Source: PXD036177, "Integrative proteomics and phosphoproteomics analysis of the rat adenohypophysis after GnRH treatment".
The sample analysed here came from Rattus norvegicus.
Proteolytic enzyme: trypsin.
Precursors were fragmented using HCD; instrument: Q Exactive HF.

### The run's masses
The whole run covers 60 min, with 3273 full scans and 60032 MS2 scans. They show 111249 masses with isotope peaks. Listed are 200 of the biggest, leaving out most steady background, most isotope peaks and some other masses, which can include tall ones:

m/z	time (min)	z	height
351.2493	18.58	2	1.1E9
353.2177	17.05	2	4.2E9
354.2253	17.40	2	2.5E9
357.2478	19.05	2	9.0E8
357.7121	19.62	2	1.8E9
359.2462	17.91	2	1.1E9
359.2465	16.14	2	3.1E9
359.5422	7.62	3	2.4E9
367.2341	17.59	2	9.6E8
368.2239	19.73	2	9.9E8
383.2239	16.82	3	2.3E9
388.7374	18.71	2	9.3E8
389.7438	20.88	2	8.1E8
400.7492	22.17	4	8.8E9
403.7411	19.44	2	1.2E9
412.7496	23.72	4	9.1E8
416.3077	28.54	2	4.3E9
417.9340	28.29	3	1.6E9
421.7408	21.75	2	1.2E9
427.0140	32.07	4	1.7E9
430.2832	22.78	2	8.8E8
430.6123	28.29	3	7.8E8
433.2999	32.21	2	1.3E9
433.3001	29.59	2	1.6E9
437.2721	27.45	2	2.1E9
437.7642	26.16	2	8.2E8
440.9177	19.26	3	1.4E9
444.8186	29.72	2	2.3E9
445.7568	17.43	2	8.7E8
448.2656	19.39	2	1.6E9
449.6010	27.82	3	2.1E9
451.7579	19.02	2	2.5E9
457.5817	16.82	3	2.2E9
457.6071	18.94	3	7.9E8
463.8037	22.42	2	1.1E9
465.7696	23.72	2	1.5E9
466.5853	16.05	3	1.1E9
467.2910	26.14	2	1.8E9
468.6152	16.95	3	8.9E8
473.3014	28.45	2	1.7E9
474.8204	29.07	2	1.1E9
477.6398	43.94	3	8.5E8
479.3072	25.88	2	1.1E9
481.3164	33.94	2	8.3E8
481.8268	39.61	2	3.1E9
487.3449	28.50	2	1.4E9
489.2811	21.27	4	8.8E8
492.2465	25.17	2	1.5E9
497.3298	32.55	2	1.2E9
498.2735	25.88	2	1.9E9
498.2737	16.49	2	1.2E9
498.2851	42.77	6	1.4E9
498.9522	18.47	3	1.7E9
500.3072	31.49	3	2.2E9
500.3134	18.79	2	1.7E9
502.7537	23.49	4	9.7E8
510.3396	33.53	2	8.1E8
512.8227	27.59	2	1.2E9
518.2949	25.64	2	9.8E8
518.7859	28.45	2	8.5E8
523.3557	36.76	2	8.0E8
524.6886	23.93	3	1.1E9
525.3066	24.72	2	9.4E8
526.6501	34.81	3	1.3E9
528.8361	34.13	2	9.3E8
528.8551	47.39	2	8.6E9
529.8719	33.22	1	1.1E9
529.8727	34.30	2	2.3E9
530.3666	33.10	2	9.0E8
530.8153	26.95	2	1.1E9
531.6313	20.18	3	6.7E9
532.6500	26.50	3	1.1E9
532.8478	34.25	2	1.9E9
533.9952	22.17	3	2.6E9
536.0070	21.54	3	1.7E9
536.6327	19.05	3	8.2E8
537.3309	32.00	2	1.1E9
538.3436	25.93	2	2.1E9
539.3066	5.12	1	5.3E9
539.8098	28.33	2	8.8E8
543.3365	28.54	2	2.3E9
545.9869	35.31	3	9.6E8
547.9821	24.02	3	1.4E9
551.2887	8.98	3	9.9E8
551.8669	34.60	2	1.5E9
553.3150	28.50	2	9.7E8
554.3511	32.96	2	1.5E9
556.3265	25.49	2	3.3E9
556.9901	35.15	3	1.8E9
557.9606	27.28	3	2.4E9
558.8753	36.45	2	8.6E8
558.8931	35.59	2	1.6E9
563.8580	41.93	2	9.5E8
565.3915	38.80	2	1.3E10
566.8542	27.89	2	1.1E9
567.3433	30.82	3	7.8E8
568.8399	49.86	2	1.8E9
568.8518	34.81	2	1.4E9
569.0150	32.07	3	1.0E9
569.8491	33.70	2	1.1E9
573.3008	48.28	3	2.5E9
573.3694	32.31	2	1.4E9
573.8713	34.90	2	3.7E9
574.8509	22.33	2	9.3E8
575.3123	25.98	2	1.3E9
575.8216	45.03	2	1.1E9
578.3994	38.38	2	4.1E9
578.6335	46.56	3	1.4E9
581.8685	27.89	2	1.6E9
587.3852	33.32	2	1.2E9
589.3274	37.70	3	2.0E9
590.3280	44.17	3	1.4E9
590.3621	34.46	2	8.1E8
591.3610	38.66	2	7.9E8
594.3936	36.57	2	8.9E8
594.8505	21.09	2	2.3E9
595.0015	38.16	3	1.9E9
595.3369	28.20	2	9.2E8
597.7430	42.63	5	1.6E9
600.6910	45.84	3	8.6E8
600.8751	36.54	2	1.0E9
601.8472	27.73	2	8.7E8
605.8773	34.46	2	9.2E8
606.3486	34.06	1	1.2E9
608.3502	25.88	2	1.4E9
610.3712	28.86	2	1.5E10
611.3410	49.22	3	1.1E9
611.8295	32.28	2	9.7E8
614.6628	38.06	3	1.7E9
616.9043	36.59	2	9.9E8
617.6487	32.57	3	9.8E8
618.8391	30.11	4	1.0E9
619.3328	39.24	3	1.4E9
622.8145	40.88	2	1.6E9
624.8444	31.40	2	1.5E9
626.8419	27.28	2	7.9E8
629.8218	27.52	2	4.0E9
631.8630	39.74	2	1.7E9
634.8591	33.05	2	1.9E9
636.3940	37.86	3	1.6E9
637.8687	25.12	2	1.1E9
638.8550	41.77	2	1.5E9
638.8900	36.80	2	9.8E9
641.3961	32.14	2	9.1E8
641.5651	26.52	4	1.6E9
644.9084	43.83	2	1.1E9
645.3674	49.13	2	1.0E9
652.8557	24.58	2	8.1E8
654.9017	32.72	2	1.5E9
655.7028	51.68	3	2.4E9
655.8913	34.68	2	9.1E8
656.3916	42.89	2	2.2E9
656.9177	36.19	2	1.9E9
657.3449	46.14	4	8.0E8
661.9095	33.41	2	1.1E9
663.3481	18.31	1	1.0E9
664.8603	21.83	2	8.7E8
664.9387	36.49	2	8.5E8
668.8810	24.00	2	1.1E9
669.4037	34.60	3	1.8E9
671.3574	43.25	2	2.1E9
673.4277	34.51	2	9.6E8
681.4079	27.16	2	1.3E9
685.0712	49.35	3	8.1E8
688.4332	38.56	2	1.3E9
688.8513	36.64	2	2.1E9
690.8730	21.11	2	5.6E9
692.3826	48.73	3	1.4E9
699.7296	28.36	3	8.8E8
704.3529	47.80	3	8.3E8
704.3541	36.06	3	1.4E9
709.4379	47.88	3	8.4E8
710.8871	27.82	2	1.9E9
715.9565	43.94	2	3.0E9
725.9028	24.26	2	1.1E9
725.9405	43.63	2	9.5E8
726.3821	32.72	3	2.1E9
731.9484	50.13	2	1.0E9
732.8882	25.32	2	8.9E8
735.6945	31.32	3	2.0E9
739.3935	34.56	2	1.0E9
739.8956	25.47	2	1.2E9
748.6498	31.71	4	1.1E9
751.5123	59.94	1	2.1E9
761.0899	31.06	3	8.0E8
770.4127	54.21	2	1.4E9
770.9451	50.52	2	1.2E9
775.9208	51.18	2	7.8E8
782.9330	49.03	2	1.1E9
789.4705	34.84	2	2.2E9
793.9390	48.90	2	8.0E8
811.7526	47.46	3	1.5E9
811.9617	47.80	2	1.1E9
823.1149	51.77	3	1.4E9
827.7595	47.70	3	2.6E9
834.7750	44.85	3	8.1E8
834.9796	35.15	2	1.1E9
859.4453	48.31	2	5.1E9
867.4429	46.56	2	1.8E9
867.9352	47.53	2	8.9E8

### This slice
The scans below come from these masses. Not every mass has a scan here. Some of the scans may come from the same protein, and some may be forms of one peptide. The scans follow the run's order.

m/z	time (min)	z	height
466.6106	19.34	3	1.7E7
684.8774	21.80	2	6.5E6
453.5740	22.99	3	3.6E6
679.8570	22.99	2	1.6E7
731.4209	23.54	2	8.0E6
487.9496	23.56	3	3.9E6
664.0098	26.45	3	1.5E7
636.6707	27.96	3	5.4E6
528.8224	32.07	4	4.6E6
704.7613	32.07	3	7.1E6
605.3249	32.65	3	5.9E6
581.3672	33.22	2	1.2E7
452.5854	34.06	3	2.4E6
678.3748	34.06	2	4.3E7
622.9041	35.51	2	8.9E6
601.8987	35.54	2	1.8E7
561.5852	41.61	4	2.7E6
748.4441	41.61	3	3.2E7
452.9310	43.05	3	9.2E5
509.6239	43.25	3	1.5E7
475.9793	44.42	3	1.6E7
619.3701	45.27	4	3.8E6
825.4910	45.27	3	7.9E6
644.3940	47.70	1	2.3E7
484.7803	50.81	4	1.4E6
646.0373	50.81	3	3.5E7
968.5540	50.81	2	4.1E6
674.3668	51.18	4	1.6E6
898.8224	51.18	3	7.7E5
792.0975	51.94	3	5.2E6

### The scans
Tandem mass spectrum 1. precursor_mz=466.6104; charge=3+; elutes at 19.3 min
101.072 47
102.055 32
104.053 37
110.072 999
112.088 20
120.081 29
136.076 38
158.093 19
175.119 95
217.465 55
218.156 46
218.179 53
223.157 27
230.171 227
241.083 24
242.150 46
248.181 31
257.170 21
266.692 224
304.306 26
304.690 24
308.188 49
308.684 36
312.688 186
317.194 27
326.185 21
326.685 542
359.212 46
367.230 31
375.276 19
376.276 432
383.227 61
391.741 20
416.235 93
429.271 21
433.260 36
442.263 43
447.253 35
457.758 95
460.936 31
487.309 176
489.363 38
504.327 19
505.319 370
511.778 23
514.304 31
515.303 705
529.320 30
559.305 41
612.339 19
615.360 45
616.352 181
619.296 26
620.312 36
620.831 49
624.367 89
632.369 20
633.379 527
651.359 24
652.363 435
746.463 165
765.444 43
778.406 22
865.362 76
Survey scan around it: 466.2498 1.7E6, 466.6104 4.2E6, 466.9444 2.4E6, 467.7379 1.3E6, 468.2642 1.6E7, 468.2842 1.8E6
Matches:
1. [TMT6plex]-EGVHIQEK[TMT6plex] - confident
From: Dystonin (Dst, A0A8I5ZQD4)
Interpreted peaks:
376.276 y1
505.319 y2
633.379 y3
317.194 y3 2+
746.463 y4
442.263 y5 2+
359.212 b1
416.235 b2
515.303 b3
652.363 b4
326.685 b4 2+
765.444 b5
383.227 b5 2+
447.253 b6 2+
511.778 b7 2+
616.352 y3-NH3
308.188 y3-H2O 2+
433.260 y5-H2O 2+
487.309 a3
624.367 a4
460.936 precursor-NH3 3+
242.150 int(IQ)
101.072 Q immonium
102.055 E immonium
110.072 H immonium
230.171 whole tag

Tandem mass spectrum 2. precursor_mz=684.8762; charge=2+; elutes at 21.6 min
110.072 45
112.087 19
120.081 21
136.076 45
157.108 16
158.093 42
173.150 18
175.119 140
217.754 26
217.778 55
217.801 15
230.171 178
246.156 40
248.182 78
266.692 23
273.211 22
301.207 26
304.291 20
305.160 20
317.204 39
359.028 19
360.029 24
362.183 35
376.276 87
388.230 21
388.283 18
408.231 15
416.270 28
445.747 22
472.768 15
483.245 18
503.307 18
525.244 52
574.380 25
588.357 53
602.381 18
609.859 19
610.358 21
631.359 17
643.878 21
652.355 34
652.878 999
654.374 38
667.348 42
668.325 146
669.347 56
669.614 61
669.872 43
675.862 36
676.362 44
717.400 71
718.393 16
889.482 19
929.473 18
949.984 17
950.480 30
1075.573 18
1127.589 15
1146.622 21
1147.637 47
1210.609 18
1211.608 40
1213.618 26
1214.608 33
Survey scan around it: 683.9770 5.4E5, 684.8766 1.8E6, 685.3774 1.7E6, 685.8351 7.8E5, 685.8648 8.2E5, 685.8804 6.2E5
Matches:
1. [TMT6plex]-SVSVDM[Oxidation]EK[TMT6plex] - fairly confident
From: Dystonin (Dst, A0A8I5ZQD4)
Interpreted peaks:
376.276 y1
652.355 y3
317.204 b1
416.270 b2
503.307 b3
602.381 b4
717.400 b5
588.357 y3-CH4SO
889.482 y6-CH4SO
574.380 a4
652.878 precursor-CH4SO 2+
676.362 precursor-NH3 2+
230.171 whole tag

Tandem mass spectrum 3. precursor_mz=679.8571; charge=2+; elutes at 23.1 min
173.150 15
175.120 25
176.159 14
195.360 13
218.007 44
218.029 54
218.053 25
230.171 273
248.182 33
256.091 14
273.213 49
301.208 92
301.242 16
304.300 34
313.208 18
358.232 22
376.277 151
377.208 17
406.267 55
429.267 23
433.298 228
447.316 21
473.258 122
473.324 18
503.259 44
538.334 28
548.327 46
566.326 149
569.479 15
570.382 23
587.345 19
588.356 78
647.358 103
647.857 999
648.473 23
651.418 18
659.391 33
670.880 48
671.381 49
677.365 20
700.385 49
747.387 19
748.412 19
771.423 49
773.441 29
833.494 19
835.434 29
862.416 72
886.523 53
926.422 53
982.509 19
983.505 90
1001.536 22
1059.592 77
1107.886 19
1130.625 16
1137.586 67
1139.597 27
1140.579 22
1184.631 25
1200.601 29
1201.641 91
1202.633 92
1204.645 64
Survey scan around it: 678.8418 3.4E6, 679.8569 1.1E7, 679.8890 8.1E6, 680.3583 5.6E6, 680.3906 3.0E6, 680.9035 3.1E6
Matches:
1. [TMT6plex]-M[Oxidation]FSAEN[Deamidated]GK[TMT6plex] - fairly confident
From: Transaldolase (Taldo1, Q9EQS0)
Interpreted peaks:
376.277 y1
433.298 y2
548.327 y3
677.365 y4
748.412 y5
835.434 y6
982.509 y7
377.208 b1
926.422 b6
747.387 b5-CH4SO
862.416 b6-CH4SO
647.857 precursor-CH4SO 2+
230.171 whole tag

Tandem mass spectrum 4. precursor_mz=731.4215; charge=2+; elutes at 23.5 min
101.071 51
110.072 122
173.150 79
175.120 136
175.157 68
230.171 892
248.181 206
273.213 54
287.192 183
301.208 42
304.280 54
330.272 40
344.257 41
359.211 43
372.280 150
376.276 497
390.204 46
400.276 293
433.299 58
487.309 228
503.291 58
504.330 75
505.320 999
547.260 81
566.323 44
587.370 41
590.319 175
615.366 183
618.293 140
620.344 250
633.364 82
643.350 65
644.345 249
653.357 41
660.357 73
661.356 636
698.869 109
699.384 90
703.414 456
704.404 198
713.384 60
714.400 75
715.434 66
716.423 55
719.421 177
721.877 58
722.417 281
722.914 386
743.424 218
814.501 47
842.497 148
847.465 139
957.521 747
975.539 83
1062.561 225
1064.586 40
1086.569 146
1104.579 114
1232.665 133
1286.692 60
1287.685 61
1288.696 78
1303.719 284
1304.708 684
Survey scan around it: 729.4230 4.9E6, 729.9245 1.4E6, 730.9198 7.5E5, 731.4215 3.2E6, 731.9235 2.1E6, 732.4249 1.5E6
Matches:
1. [TMT6plex]-GLSQQVDEK[TMT6plex] - confident
From: Dystonin (Dst, A0A8I5ZQD4)
Interpreted peaks:
376.276 y1
505.320 y2
620.344 y3
719.421 y4
847.465 y5
975.539 y6
1062.561 y7
287.192 b1
400.276 b2
487.309 b3
615.366 b4
743.424 b5
842.497 b6
957.521 b7
1086.569 b8
372.280 a2
587.370 a4
715.434 a5
814.501 a6
722.417 precursor-H2O 2+
722.914 precursor-NH3 2+
101.071 Q immonium
230.171 whole tag

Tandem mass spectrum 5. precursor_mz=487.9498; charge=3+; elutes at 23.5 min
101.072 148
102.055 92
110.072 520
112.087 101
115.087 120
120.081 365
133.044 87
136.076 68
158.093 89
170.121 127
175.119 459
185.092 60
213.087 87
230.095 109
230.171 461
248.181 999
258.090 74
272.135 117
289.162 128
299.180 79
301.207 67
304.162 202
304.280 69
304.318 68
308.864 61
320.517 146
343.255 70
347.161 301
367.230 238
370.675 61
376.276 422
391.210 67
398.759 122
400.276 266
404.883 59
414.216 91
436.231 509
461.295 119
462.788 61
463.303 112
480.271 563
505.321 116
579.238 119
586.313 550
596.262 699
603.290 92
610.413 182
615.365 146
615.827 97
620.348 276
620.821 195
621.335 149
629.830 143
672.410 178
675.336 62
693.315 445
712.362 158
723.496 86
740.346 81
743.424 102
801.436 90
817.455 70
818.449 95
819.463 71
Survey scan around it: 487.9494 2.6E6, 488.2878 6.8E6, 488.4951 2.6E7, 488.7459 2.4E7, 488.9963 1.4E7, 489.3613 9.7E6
The same neutral mass as scan 4, in a different charge state and at about the same time. Recurring here: that scan's b2, b4, b5, y1, y2 and y3.
Matches:
1. [TMT6plex]-GLSQQVDEK[TMT6plex] - fairly confident
From: Dystonin (Dst, A0A8I5ZQD4)
Interpreted peaks:
376.276 y1
505.321 y2
620.348 y3
400.276 b2
615.365 b4
743.424 b5
101.072 Q immonium
102.055 E immonium
230.171 whole tag

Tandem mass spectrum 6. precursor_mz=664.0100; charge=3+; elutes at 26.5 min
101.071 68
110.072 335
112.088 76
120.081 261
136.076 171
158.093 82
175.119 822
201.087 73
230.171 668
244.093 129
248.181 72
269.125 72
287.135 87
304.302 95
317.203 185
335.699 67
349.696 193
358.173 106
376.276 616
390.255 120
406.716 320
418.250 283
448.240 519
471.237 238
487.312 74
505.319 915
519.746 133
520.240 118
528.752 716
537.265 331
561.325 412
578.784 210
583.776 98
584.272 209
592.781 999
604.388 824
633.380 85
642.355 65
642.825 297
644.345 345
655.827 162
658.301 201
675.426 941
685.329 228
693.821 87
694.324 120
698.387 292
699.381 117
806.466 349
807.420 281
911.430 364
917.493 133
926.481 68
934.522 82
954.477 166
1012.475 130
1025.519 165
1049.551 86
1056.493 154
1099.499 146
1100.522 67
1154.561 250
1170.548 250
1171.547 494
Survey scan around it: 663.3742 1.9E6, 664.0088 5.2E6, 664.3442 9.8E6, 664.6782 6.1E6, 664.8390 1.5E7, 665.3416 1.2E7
Matches:
1. [TMT6plex]-W[Dioxidation]LHNEDQMAVEK[TMT6plex] - fairly confident
From: Transaldolase (Taldo1, Q9EQS0)
Interpreted peaks:
376.276 y1
505.319 y2
604.388 y3
675.426 y4
806.466 y5
934.522 y6
1049.551 y7
448.240 b1
561.325 b2
698.387 b3
349.696 b3 2+
406.716 b4 2+
471.237 b5 2+
1056.493 b6
528.752 b6 2+
592.781 b7 2+
658.301 b8 2+
693.821 b9 2+
487.312 y2-H2O
917.493 y6-NH3
519.746 b6-H2O 2+
520.240 b6-NH3 2+
583.776 b7-H2O 2+
584.272 b7-NH3 2+
244.093 int(NE)
101.071 Q immonium
110.072 H immonium
230.171 whole tag
694.324 b9 2+ M+1

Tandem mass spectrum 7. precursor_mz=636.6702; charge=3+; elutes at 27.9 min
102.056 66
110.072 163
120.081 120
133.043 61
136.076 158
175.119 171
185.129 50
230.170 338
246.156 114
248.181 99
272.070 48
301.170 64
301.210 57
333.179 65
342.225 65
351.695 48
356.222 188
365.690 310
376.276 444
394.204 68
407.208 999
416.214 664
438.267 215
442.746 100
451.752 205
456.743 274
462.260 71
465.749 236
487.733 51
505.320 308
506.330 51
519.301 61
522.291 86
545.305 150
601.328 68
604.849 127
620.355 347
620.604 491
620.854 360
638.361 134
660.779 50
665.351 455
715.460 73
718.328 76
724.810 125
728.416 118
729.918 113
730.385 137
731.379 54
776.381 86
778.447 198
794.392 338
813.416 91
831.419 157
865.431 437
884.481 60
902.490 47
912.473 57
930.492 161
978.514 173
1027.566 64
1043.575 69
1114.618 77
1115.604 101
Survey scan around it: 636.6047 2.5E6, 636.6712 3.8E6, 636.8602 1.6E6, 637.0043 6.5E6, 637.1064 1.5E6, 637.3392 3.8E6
Matches:
1. [TMT6plex]-AHYETVLAEC[Carbamidomethyl]EK[TMT6plex] - confident
From: Dystonin (Dst, A0A8I5ZQD4)
Interpreted peaks:
376.276 y1
505.320 y2
665.351 y3
333.179 y3 2+
794.392 y4
865.431 y5
978.514 y6
301.210 b1
438.267 b2
601.328 b3
301.170 b3 2+
365.690 b4 2+
831.419 b5
416.214 b5 2+
930.492 b6
465.749 b6 2+
1043.575 b7
522.291 b7 2+
1114.618 b8
776.381 y4-H2O
813.416 b5-H2O
407.208 b5-H2O 2+
912.473 b6-H2O
456.743 b6-H2O 2+
902.490 a6
185.129 int(LA)
102.056 E immonium
110.072 H immonium
133.043 C(cam) immonium
136.076 Y immonium
230.170 whole tag

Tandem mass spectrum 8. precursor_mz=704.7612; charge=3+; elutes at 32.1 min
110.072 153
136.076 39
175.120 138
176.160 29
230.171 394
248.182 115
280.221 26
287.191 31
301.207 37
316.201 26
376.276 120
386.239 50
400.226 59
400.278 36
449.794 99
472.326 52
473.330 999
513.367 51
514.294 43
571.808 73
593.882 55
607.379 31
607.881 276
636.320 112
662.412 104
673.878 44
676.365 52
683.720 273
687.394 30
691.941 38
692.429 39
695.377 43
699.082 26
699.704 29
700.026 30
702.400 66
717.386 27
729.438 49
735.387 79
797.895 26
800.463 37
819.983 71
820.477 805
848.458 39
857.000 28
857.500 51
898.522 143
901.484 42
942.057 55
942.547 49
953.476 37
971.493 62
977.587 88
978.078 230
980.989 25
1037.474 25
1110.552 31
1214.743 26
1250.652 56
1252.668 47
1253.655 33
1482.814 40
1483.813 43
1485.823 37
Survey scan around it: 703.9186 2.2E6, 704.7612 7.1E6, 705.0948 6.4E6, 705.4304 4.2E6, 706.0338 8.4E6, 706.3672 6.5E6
Matches:
1. [TMT6plex]-GLLSEQK[TMT6plex]PVGGDPK[TMT6plex] - confident
From: Dystonin (Dst, A0A8I5ZQD4)
Interpreted peaks:
376.276 y1
473.330 y2
702.400 y5
898.522 y7
692.429 y9 2+
800.463 y11 2+
857.000 y12 2+
287.191 b1
400.278 b2
513.367 b3
729.438 b5
857.500 b6
1214.743 b7
607.881 b7 2+
820.477 b12 2+
699.082 precursor-NH3 3+
230.171 whole tag

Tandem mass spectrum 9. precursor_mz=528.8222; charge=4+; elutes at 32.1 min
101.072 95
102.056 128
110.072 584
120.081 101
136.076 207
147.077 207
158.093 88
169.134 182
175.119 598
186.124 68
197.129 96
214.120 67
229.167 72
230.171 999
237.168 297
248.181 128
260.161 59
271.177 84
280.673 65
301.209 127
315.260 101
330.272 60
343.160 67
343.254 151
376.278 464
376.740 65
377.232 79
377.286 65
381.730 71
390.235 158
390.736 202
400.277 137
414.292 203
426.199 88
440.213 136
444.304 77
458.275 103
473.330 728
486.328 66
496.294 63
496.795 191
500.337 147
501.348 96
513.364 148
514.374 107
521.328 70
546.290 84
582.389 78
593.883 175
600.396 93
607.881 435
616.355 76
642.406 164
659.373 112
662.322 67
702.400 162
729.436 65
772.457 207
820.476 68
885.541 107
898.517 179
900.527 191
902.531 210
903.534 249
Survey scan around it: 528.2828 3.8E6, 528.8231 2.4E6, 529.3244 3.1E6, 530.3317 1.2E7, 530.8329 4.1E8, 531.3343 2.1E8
The same neutral mass as scan 8, at another charge and at about the same time. Shared peaks include that scan's b3, b5, b7 2+, b12 2+, y1, y2, y5 and y7.
Matches:
1. [TMT6plex]-GLLSEQK[TMT6plex]PVGGDPK[TMT6plex] - confident
From: Dystonin (Dst, A0A8I5ZQD4)
Interpreted peaks:
376.278 y1
473.330 y2
237.168 y2 2+
702.400 y5
898.517 y7
400.277 b2
513.364 b3
600.396 b4
729.436 b5
607.881 b7 2+
820.476 b12 2+
582.389 b4-H2O
214.120 int(VGG)
426.199 int(PVGGD)
101.072 Q immonium
102.056 E immonium
230.171 whole tag

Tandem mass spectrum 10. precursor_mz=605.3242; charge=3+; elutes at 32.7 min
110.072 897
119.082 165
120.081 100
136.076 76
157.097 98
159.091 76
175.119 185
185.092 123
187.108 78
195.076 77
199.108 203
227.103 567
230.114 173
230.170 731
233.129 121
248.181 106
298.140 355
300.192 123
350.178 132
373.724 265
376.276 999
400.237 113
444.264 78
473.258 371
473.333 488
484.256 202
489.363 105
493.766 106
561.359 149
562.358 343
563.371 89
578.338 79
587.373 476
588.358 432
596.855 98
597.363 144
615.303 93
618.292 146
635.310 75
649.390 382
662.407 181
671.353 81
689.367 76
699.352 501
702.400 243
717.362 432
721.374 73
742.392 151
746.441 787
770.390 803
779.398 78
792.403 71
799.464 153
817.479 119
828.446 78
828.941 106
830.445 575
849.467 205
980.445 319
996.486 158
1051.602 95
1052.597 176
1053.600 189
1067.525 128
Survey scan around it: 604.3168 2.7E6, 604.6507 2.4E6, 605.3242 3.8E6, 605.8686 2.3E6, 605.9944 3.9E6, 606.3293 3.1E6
Matches:
1. [TMT6plex]-ENPEAPEAPSWK[TMT6plex] selected as M+1 - confident
From: Dystonin (Dst, A0A8I5ZQD4)
Interpreted peaks:
376.276 y1
562.358 y2
649.390 y3
746.441 y4
373.724 y4 2+
817.479 y5
473.258 b2
699.352 b4
770.390 b5
996.486 b7
1067.525 b8
799.464 y5-H2O
400.237 y5-H2O 2+
671.353 a4
742.392 a5
298.140 int(PEA)
159.091 W immonium
230.170 whole tag

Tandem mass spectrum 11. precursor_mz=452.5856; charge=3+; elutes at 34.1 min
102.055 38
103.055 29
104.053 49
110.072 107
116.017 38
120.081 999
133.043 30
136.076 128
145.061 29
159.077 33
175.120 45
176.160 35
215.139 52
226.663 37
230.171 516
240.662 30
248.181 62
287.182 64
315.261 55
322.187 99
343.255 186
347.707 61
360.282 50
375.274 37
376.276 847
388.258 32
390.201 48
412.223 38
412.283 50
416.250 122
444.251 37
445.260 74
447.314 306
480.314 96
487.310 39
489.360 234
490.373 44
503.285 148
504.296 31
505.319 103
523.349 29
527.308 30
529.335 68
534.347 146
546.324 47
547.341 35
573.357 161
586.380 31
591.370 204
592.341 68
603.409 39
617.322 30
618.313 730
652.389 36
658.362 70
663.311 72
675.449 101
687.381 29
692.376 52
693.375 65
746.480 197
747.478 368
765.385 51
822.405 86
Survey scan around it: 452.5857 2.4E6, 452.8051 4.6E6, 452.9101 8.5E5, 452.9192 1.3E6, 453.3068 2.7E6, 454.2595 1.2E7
Matches:
1. [TMT6plex]-LC[Carbamidomethyl]DFGSAK[TMT6plex] - confident
From: Glycogen synthase kinase-3 alpha (Gsk3a, P18265) (or a close relative)
Interpreted peaks:
376.276 y1
447.314 y2
534.347 y3
591.370 y4
343.255 b1
503.285 b2
618.313 b3
765.385 b4
822.405 b5
573.357 y4-H2O
287.182 y4-H2O 2+
315.261 a1
145.061 int(GS)
159.077 int(SA)
120.081 F immonium
133.043 C(cam) immonium
230.171 whole tag

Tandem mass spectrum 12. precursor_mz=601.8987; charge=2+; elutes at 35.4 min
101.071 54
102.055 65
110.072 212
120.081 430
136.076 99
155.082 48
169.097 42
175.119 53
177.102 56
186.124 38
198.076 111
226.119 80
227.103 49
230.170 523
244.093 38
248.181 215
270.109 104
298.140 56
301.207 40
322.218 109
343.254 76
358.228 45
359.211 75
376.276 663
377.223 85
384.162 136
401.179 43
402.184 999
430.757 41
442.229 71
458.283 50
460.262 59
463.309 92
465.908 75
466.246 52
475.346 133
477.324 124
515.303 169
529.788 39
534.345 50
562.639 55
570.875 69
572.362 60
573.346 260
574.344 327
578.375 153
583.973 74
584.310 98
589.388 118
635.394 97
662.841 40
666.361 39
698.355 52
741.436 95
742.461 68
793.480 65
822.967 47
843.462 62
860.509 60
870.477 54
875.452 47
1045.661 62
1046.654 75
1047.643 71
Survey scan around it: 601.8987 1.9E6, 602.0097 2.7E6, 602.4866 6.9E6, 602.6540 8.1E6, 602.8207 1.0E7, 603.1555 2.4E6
Matches: none found

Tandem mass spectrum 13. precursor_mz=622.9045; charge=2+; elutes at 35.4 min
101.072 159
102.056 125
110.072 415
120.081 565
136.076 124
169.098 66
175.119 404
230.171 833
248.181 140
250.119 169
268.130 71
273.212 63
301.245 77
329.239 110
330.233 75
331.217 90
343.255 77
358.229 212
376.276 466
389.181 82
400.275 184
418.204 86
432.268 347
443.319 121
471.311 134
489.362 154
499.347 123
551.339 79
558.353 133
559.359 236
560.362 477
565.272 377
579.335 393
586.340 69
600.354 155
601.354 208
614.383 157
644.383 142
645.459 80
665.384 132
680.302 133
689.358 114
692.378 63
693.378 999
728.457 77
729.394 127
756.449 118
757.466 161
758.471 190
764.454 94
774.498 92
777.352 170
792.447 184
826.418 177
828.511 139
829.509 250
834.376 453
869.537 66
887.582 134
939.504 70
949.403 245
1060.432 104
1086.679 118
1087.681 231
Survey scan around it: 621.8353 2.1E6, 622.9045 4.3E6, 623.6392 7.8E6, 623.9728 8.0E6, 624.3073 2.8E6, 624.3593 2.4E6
Matches:
1. [TMT6plex]-QLEGVLK[TMT6plex] - fairly confident
From: Dystonin (Dst, A0A8I5ZQD4)
Interpreted peaks:
376.276 y1
489.362 y2
645.459 y4
774.498 y5
887.582 y6
358.229 b1
471.311 b2
600.354 b3
756.449 b5
869.537 b6
757.466 y5-NH3
330.233 a1
443.319 a2
728.457 a5
614.383 precursor-NH3 2+
101.072 Q immonium
102.056 E immonium
230.171 whole tag

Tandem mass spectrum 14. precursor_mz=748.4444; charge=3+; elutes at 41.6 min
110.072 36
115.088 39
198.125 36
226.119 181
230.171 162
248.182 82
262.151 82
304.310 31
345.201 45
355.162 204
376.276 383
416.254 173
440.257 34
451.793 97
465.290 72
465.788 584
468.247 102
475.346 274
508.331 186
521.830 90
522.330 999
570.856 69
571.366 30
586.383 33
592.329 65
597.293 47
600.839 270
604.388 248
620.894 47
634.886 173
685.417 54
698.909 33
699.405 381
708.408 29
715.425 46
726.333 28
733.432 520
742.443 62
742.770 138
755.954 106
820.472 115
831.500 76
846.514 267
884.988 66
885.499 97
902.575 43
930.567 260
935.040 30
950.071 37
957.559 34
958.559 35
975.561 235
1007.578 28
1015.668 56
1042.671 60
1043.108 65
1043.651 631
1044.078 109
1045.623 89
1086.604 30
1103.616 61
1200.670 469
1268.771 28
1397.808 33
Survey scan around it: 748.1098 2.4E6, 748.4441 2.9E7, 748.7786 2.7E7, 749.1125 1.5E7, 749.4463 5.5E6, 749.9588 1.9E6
Matches:
1. [TMT6plex]-DK[TMT6plex]EVIPQEIEEVK[TMT6plex] - confident
From: Dystonin (Dst, A0A8I5ZQD4)
Interpreted peaks:
376.276 y1
475.346 y2
604.388 y3
733.432 y4
846.514 y5
975.561 y6
1103.616 y7
1200.670 y8
600.839 y8 2+
950.071 y12 2+
345.201 b1
831.500 b3
416.254 b3 2+
930.567 b4
465.788 b4 2+
1043.651 b5
522.330 b5 2+
570.856 b6 2+
1268.771 b7
634.886 b7 2+
1397.808 b8
699.405 b8 2+
755.954 b9 2+
820.472 b10 2+
884.988 b11 2+
586.383 y3-H2O
715.425 y4-H2O
592.329 y8-NH3 2+
902.575 a4
742.443 precursor-H2O 3+
742.770 precursor-NH3 3+
198.125 int(PQ-CO)
226.119 int(PQ)
355.162 int(PQE)
468.247 int(IPQE)
597.293 int(PQEIE)
726.333 int(PQEIEE)
230.171 whole tag

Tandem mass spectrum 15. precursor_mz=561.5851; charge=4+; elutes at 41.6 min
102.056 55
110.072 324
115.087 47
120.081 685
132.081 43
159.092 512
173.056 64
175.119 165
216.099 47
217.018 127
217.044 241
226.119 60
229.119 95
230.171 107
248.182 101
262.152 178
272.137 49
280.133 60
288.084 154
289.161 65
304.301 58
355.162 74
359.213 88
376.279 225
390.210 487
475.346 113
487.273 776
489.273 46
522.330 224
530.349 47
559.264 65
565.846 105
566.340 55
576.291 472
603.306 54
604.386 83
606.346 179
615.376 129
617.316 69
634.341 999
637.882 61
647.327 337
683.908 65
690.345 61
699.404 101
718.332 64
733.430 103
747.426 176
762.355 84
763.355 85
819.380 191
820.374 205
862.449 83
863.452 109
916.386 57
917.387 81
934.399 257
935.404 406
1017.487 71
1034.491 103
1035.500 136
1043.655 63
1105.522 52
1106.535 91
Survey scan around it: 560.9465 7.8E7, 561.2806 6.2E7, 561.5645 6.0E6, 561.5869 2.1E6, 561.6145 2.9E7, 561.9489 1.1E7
Same neutral mass as scan 14, at another charge and at about the same time. Shared peaks include scan 14's b5, b5 2+, b8 2+, y1, y2, y3 and y4.
Matches:
1. [TMT6plex]-DK[TMT6plex]EVIPQEIEEVK[TMT6plex] - fairly confident
From: Dystonin (Dst, A0A8I5ZQD4)
Interpreted peaks:
376.279 y1
475.346 y2
604.386 y3
733.430 y4
1043.655 b5
522.330 b5 2+
699.404 b8 2+
747.426 b9-NH3 2+
102.056 E immonium
230.171 whole tag
Likely also present: [TMT6plex]-EQFLDGDAWTNR (3+, m/z 560.95): y1 175.119, y2 289.161, y3 390.210, b2 487.273, y4 576.291, b3 634.341, y5 647.327, y6 762.355, y7 819.380, b5 862.449, y8 934.399

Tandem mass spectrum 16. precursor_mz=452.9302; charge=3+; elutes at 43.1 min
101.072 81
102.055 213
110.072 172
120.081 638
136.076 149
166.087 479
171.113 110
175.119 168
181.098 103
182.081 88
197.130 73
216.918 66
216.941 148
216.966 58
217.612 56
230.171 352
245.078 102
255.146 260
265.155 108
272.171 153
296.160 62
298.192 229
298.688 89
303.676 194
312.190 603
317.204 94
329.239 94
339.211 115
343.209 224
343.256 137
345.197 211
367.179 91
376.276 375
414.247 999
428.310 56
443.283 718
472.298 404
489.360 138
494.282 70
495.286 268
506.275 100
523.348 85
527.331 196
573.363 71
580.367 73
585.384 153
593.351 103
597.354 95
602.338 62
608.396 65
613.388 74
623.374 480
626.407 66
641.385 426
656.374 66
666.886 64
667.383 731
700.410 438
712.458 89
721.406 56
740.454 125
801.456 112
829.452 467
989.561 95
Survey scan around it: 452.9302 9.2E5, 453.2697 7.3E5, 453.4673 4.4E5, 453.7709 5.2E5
Matches:
1. [TMT6plex]-LEIDEIAAPR selected as M+1 - confident
From: N(6)-adenosine-methyltransferase non-catalytic subunit METTL14 (Mettl14, A6HVI9)
Interpreted peaks:
175.119 y1
272.171 y2
343.209 y3
414.247 y4
527.331 y5
656.374 y6
343.256 b1
472.298 b2
585.384 b3
700.410 b4
829.452 b5
255.146 y2-NH3
801.456 a5
102.055 E immonium
230.171 whole tag

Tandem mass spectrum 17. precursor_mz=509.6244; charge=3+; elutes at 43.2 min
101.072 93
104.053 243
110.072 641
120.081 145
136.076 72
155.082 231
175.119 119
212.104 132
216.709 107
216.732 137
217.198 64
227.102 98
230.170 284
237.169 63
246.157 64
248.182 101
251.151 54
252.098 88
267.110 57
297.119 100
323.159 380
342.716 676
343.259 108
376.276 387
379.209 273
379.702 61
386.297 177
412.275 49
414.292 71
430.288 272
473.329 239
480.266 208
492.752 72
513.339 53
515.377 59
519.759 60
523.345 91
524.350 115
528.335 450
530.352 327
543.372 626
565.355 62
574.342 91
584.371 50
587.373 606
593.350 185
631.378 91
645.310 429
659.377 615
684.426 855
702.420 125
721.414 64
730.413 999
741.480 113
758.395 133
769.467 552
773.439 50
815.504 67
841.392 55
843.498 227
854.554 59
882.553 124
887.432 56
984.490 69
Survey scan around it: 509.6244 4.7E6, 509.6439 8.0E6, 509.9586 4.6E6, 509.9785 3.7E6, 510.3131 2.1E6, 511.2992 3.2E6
Matches:
1. [TMT6plex]-LSLPEIHEGFR - confident
From: Serpin family A member 4 (Serpina4, A0ABK0LIE8)
Interpreted peaks:
175.119 y1
379.209 y3
645.310 y5
323.159 y5 2+
758.395 y6
379.702 y6 2+
887.432 y7
984.490 y8
492.752 y8 2+
343.259 b1
430.288 b2
543.372 b3
769.467 b5
882.553 b6
412.275 b2-H2O
515.377 a3
854.554 a6
110.072 H immonium
120.081 F immonium
230.170 whole tag
Likely also present: [TMT6plex]-ALNMAIPGGPK[TMT6plex] (3+, m/z 509.64): y1 376.276, b2 414.292, y2 473.329, b3 528.335, y3 530.352, y4 587.373, b4 659.377, y5 684.426, b5 730.413, b6 843.498

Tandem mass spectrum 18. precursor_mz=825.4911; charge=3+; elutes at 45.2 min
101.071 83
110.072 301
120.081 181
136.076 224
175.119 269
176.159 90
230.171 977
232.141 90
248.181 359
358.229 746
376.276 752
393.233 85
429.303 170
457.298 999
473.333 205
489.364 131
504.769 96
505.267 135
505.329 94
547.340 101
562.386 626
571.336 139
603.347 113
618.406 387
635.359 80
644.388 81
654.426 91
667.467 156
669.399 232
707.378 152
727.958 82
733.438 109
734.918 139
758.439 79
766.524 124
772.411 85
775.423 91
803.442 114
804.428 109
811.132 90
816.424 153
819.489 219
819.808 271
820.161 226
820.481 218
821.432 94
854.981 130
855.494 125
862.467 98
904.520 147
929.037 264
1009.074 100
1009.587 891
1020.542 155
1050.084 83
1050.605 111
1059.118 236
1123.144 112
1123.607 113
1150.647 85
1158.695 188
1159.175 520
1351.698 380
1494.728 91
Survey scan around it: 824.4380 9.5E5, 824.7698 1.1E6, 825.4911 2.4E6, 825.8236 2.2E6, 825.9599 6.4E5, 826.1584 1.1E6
Matches:
1. [TMT6plex]-QVPIVK[TMT6plex]PSFGTEDLEK[TMT6plex] - confident
From: Dystonin (Dst, A0A8I5ZQD4)
Interpreted peaks:
376.276 y1
618.406 y3
733.438 y4
862.467 y5
1020.542 y7
1351.698 y10
854.981 y11 2+
904.520 y12 2+
1009.587 y14 2+
1059.118 y15 2+
358.229 b1
457.298 b2
562.386 b6 2+
654.426 b8 2+
727.958 b9 2+
929.037 b13 2+
1050.084 b15 2+
1050.605 y15-NH3 2+
429.303 a2
819.489 precursor-H2O 3+
819.808 precursor-NH3 3+
667.467 int(PIVK[TMT6plex])
101.071 Q immonium
120.081 F immonium
230.171 whole tag

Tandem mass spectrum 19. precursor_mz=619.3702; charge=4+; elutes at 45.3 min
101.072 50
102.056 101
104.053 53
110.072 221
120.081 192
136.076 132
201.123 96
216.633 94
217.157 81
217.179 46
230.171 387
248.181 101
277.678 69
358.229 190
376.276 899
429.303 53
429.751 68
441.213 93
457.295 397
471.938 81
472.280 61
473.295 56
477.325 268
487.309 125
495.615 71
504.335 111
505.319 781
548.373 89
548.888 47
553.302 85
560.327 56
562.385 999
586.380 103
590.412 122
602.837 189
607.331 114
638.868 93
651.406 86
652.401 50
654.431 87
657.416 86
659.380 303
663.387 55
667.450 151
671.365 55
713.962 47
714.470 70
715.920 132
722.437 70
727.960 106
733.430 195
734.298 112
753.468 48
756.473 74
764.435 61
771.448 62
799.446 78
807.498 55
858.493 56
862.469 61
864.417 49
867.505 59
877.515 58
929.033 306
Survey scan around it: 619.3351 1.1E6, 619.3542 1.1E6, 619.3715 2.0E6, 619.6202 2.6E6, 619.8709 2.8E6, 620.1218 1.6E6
Same neutral mass as scan 18, at another charge and at about the same time. Shared peaks include that scan's b2, b6 2+, b8 2+, b9 2+, b13 2+, y1, y4 and y5.
Matches:
1. [TMT6plex]-QVPIVK[TMT6plex]PSFGTEDLEK[TMT6plex] - confident
From: Dystonin (Dst, A0A8I5ZQD4)
Interpreted peaks:
376.276 y1
505.319 y2
733.430 y4
862.469 y5
358.229 b1
457.295 b2
562.385 b6 2+
654.431 b8 2+
727.960 b9 2+
756.473 b10 2+
929.033 b13 2+
487.309 y2-H2O
429.303 a2
101.072 Q immonium
102.056 E immonium
120.081 F immonium
230.171 whole tag

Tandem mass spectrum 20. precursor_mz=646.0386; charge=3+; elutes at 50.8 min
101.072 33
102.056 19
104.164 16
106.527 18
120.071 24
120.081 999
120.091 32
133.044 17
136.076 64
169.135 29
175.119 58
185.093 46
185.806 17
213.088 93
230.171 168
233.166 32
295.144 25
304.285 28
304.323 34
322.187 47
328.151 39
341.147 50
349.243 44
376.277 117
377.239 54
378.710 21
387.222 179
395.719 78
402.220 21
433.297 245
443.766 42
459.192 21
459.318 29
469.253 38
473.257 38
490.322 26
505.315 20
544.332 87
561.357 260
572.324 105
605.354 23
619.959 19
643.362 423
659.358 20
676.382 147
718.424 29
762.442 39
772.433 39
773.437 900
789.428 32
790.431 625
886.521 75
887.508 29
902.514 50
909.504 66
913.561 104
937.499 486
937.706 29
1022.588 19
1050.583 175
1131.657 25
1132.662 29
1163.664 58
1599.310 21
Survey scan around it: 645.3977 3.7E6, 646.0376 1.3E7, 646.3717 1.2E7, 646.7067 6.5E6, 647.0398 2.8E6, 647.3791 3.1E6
Matches:
1. [TMT6plex]-GDAVAFFILPDQGK[TMT6plex] - confident
From: Serpin family A member 4 (Serpina4, A0ABK0LIE8)
Interpreted peaks:
376.277 y1
433.297 y2
561.357 y3
676.382 y4
773.437 y5
387.222 y5 2+
886.521 y6
443.766 y6 2+
402.220 b2
473.257 b3
572.324 b4
643.362 b5
790.431 b6
937.499 b7
1050.583 b8
1163.664 b9
544.332 y3-NH3
659.358 y4-NH3
378.710 y5-NH3 2+
909.504 a7
1022.588 a8
185.093 int(PD-CO)
213.088 int(PD)
295.144 int(FF)
341.147 int(PDQ)
101.072 Q immonium
120.081 F immonium
230.171 whole tag

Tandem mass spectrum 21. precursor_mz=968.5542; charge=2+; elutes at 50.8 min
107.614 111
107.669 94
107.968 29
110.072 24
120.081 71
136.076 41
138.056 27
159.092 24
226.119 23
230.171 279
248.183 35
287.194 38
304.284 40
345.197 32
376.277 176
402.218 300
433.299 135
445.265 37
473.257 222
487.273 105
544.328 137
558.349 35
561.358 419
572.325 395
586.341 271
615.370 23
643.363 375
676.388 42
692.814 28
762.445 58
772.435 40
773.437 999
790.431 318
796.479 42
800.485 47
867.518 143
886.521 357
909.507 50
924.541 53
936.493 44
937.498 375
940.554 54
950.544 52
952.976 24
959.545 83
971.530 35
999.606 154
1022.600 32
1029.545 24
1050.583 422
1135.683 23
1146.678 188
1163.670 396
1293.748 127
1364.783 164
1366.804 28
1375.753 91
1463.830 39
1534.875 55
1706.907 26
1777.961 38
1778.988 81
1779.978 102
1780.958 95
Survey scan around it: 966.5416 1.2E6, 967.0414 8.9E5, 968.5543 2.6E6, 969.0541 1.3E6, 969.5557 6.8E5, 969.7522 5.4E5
Same neutral mass as scan 20, at another charge and at about the same time. Shared peaks include that scan's b8, b9, y1, y2, y3, y4, y5 and y6.
Matches:
1. [TMT6plex]-GDAVAFFILPDQGK[TMT6plex] - confident
From: Serpin family A member 4 (Serpina4, A0ABK0LIE8)
Interpreted peaks:
376.277 y1
433.299 y2
561.358 y3
676.388 y4
773.437 y5
886.521 y6
999.606 y7
1146.678 y8
1293.748 y9
1364.783 y10
1534.875 y12
287.194 b1
402.218 b2
473.257 b3
572.325 b4
643.363 b5
790.431 b6
937.498 b7
1050.583 b8
1163.670 b9
1375.753 b11
544.328 y3-NH3
445.265 a3
615.370 a5
909.507 a7
959.545 precursor-H2O 2+
120.081 F immonium
230.171 whole tag

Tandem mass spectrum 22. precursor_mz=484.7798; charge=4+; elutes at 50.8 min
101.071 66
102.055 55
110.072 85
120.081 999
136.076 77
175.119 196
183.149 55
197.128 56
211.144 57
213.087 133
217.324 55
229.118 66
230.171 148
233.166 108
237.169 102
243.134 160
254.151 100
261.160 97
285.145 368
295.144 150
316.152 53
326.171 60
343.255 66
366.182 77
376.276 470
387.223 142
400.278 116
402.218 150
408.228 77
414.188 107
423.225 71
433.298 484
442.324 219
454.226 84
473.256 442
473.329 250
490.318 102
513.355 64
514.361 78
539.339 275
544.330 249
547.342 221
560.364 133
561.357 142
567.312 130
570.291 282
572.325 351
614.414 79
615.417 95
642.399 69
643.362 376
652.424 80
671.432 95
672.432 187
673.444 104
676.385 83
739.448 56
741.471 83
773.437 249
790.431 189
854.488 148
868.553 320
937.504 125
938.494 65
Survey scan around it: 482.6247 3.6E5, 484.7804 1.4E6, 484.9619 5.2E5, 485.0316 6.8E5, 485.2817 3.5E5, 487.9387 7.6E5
The same neutral mass as scan 21, at another charge and at about the same time. Shared peaks include that scan's b5, b6, b7, y1, y2, y3, y4 and y5.
Matches:
1. [TMT6plex]-GDAVAFFILPDQGK[TMT6plex] - confident
From: Serpin family A member 4 (Serpina4, A0ABK0LIE8)
Interpreted peaks:
376.276 y1
433.298 y2
561.357 y3
676.385 y4
773.437 y5
387.223 y5 2+
402.218 b2
473.256 b3
572.325 b4
643.362 b5
790.431 b6
937.504 b7
544.330 y3-NH3
183.149 int(LP-CO)
211.144 int(LP)
213.087 int(PD)
233.166 int(FI-CO)
261.160 int(FI)
295.144 int(FF)
326.171 int(LPD)
366.182 int(AFF)
408.228 int(FFI)
101.071 Q immonium
120.081 F immonium
230.171 whole tag

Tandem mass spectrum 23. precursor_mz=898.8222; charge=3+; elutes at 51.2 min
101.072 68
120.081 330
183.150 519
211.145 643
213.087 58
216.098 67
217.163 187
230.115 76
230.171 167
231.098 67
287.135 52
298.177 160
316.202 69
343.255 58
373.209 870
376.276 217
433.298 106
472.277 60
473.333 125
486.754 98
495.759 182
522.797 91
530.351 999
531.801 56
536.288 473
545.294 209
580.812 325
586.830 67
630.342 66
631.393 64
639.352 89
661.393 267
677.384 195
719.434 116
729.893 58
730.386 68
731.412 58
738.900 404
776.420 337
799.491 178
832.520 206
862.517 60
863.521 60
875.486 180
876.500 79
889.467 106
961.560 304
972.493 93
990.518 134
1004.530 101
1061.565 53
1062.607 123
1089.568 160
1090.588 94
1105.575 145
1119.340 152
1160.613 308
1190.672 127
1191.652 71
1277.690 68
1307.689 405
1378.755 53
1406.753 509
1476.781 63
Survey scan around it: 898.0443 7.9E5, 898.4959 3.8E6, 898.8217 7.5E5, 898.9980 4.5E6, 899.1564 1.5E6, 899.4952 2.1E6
Matches:
1. [TMT6plex]-LQTFLETQSQALTEVDMPGK[TMT6plex] - confident
From: Dystonin (Dst, A0A8I5ZQD4)
Interpreted peaks:
376.276 y1
433.298 y2
530.351 y3
661.393 y4
776.420 y5
875.486 y6
1004.530 y7
1105.575 y8
343.255 b1
719.434 b4
832.520 b5
961.560 b6
1062.607 b7
1190.672 b8
1277.690 b9
1476.781 b11
287.135 int(SQA)
101.072 Q immonium
120.081 F immonium
230.171 whole tag

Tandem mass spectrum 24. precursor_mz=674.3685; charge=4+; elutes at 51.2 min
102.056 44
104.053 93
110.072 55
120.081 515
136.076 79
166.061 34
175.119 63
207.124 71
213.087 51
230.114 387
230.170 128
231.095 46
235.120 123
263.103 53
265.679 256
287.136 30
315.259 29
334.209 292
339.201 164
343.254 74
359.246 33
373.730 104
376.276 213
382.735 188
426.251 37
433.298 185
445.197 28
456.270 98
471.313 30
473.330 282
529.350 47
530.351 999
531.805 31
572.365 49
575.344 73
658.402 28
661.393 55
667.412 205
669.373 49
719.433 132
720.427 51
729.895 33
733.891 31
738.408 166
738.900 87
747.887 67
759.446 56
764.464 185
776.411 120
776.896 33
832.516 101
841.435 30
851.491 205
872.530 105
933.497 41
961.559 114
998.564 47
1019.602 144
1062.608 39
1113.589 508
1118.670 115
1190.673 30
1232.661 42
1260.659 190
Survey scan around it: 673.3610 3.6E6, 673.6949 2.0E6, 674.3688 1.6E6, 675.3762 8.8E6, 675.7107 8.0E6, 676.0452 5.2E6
The same neutral mass as scan 23, at another charge and at about the same time. Recurring here: scan 23's b6, b7, b8, y1, y2, y3, y4 and y5.
Matches:
1. [TMT6plex]-LQTFLETQSQALTEVDMPGK[TMT6plex] - confident
From: Dystonin (Dst, A0A8I5ZQD4)
Interpreted peaks:
376.276 y1
433.298 y2
530.351 y3
265.679 y3 2+
661.393 y4
776.411 y5
343.254 b1
471.313 b2
572.365 b3
719.433 b4
832.516 b5
961.559 b6
1062.608 b7
1190.673 b8
359.246 y1-NH3
1260.659 b9-NH3
315.259 a1
230.114 int(QT)
287.136 int(SQA)
445.197 int(TEVD)
102.056 E immonium
104.053 M immonium
120.081 F immonium
230.170 whole tag

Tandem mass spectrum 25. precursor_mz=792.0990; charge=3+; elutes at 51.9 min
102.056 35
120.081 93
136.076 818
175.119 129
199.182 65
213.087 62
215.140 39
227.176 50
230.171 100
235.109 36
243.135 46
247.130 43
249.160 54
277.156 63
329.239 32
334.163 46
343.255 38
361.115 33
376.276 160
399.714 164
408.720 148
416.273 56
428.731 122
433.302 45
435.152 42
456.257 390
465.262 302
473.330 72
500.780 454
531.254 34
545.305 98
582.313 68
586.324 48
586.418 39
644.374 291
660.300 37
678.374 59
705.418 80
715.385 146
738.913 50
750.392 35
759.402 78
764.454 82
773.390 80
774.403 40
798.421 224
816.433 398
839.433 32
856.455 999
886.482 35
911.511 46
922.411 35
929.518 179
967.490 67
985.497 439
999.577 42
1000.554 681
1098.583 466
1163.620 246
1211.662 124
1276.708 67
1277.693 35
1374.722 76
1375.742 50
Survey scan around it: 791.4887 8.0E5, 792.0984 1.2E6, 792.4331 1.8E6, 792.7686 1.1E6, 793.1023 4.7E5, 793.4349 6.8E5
Matches:
1. [TMT6plex]-VEGAETLAYLIEPDVELQR - confident
From: Armadillo repeat-containing protein 8 (Armc8_predicted, A6I2D9)
Interpreted peaks:
175.119 y1
545.305 y4
644.374 y5
759.402 y6
856.455 y7
428.731 y7 2+
985.497 y8
1098.583 y9
1211.662 y10
1374.722 y11
329.239 b1
715.385 b5
816.433 b6
929.518 b7
1000.554 b8
1163.620 b9
1276.708 b10
839.433 y7-NH3
967.490 y8-H2O
798.421 b6-H2O
911.511 b7-H2O
199.182 int(LI-CO)
213.087 int(PD)
215.140 int(TL)
227.176 int(LI)
235.109 int(AY)
243.135 int(IE)
249.160 int(YL-CO)
277.156 int(YL)
102.056 E immonium
136.076 Y immonium
230.171 whole tag

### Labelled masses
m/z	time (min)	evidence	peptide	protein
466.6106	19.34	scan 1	[TMT6plex]-EGVHIQEK[TMT6plex]	Dst
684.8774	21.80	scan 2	[TMT6plex]-SVSVDM[Oxidation]EK[TMT6plex]	Dst
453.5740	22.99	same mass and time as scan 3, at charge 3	[TMT6plex]-M[Oxidation]FSAEN[Deamidated]GK[TMT6plex]	Taldo1
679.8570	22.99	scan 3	[TMT6plex]-M[Oxidation]FSAEN[Deamidated]GK[TMT6plex]	Taldo1
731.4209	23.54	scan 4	[TMT6plex]-GLSQQVDEK[TMT6plex]	Dst
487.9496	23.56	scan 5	[TMT6plex]-GLSQQVDEK[TMT6plex]	Dst
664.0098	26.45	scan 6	[TMT6plex]-W[Dioxidation]LHNEDQMAVEK[TMT6plex]	Taldo1
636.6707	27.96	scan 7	[TMT6plex]-AHYETVLAEC[Carbamidomethyl]EK[TMT6plex]	Dst
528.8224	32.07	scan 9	[TMT6plex]-GLLSEQK[TMT6plex]PVGGDPK[TMT6plex]	Dst
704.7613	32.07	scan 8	[TMT6plex]-GLLSEQK[TMT6plex]PVGGDPK[TMT6plex]	Dst
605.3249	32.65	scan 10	[TMT6plex]-ENPEAPEAPSWK[TMT6plex] selected as M+1	Dst
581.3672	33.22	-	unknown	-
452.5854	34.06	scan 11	[TMT6plex]-LC[Carbamidomethyl]DFGSAK[TMT6plex]	Gsk3a (or a close relative)
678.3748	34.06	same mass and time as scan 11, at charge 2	[TMT6plex]-LC[Carbamidomethyl]DFGSAK[TMT6plex]	Gsk3a (or a close relative)
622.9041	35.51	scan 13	[TMT6plex]-QLEGVLK[TMT6plex]	Dst
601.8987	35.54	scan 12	unknown	-
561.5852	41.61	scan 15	[TMT6plex]-DK[TMT6plex]EVIPQEIEEVK[TMT6plex]	Dst
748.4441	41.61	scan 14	[TMT6plex]-DK[TMT6plex]EVIPQEIEEVK[TMT6plex]	Dst
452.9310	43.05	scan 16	[TMT6plex]-LEIDEIAAPR selected as M+1	Mettl14
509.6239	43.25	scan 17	[TMT6plex]-LSLPEIHEGFR	Serpina4
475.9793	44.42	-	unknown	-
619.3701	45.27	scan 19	[TMT6plex]-QVPIVK[TMT6plex]PSFGTEDLEK[TMT6plex]	Dst
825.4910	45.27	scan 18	[TMT6plex]-QVPIVK[TMT6plex]PSFGTEDLEK[TMT6plex]	Dst
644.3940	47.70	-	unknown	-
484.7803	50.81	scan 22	[TMT6plex]-GDAVAFFILPDQGK[TMT6plex]	Serpina4
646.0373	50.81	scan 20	[TMT6plex]-GDAVAFFILPDQGK[TMT6plex]	Serpina4
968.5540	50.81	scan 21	[TMT6plex]-GDAVAFFILPDQGK[TMT6plex]	Serpina4
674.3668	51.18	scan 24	[TMT6plex]-LQTFLETQSQALTEVDMPGK[TMT6plex]	Dst
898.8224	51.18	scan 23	[TMT6plex]-LQTFLETQSQALTEVDMPGK[TMT6plex]	Dst
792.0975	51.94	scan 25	[TMT6plex]-VEGAETLAYLIEPDVELQR	Armadillo repeat-containing protein 8 (A6I2D9)

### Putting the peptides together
- Scans 1, 2, 4, 5, 7, 8, 9, 10, 13, 14, 15, 18, 19, 23 and 24: 10 peptides of Dystonin (Dst, A0A8I5ZQD4). These scans cover residues 3990-4001, 4371-4390, 4487-4502, 4678-4689, 4912-4918, 5247-5255, 6104-6111, 6183-6190, 6491-6504 and 7151-7163 of its 7701 residues.
- Scans 3 and 6: 2 peptides of Transaldolase (Taldo1, Q9EQS0). These scans cover residues 296-307 and 330-337 of its 337 residues.
- Scans 17, 20, 21 and 22: 2 peptides of Serpin family A member 4 (Serpina4, A0ABK0LIE8). These scans cover residues 139-149 and 299-312 of its 453 residues.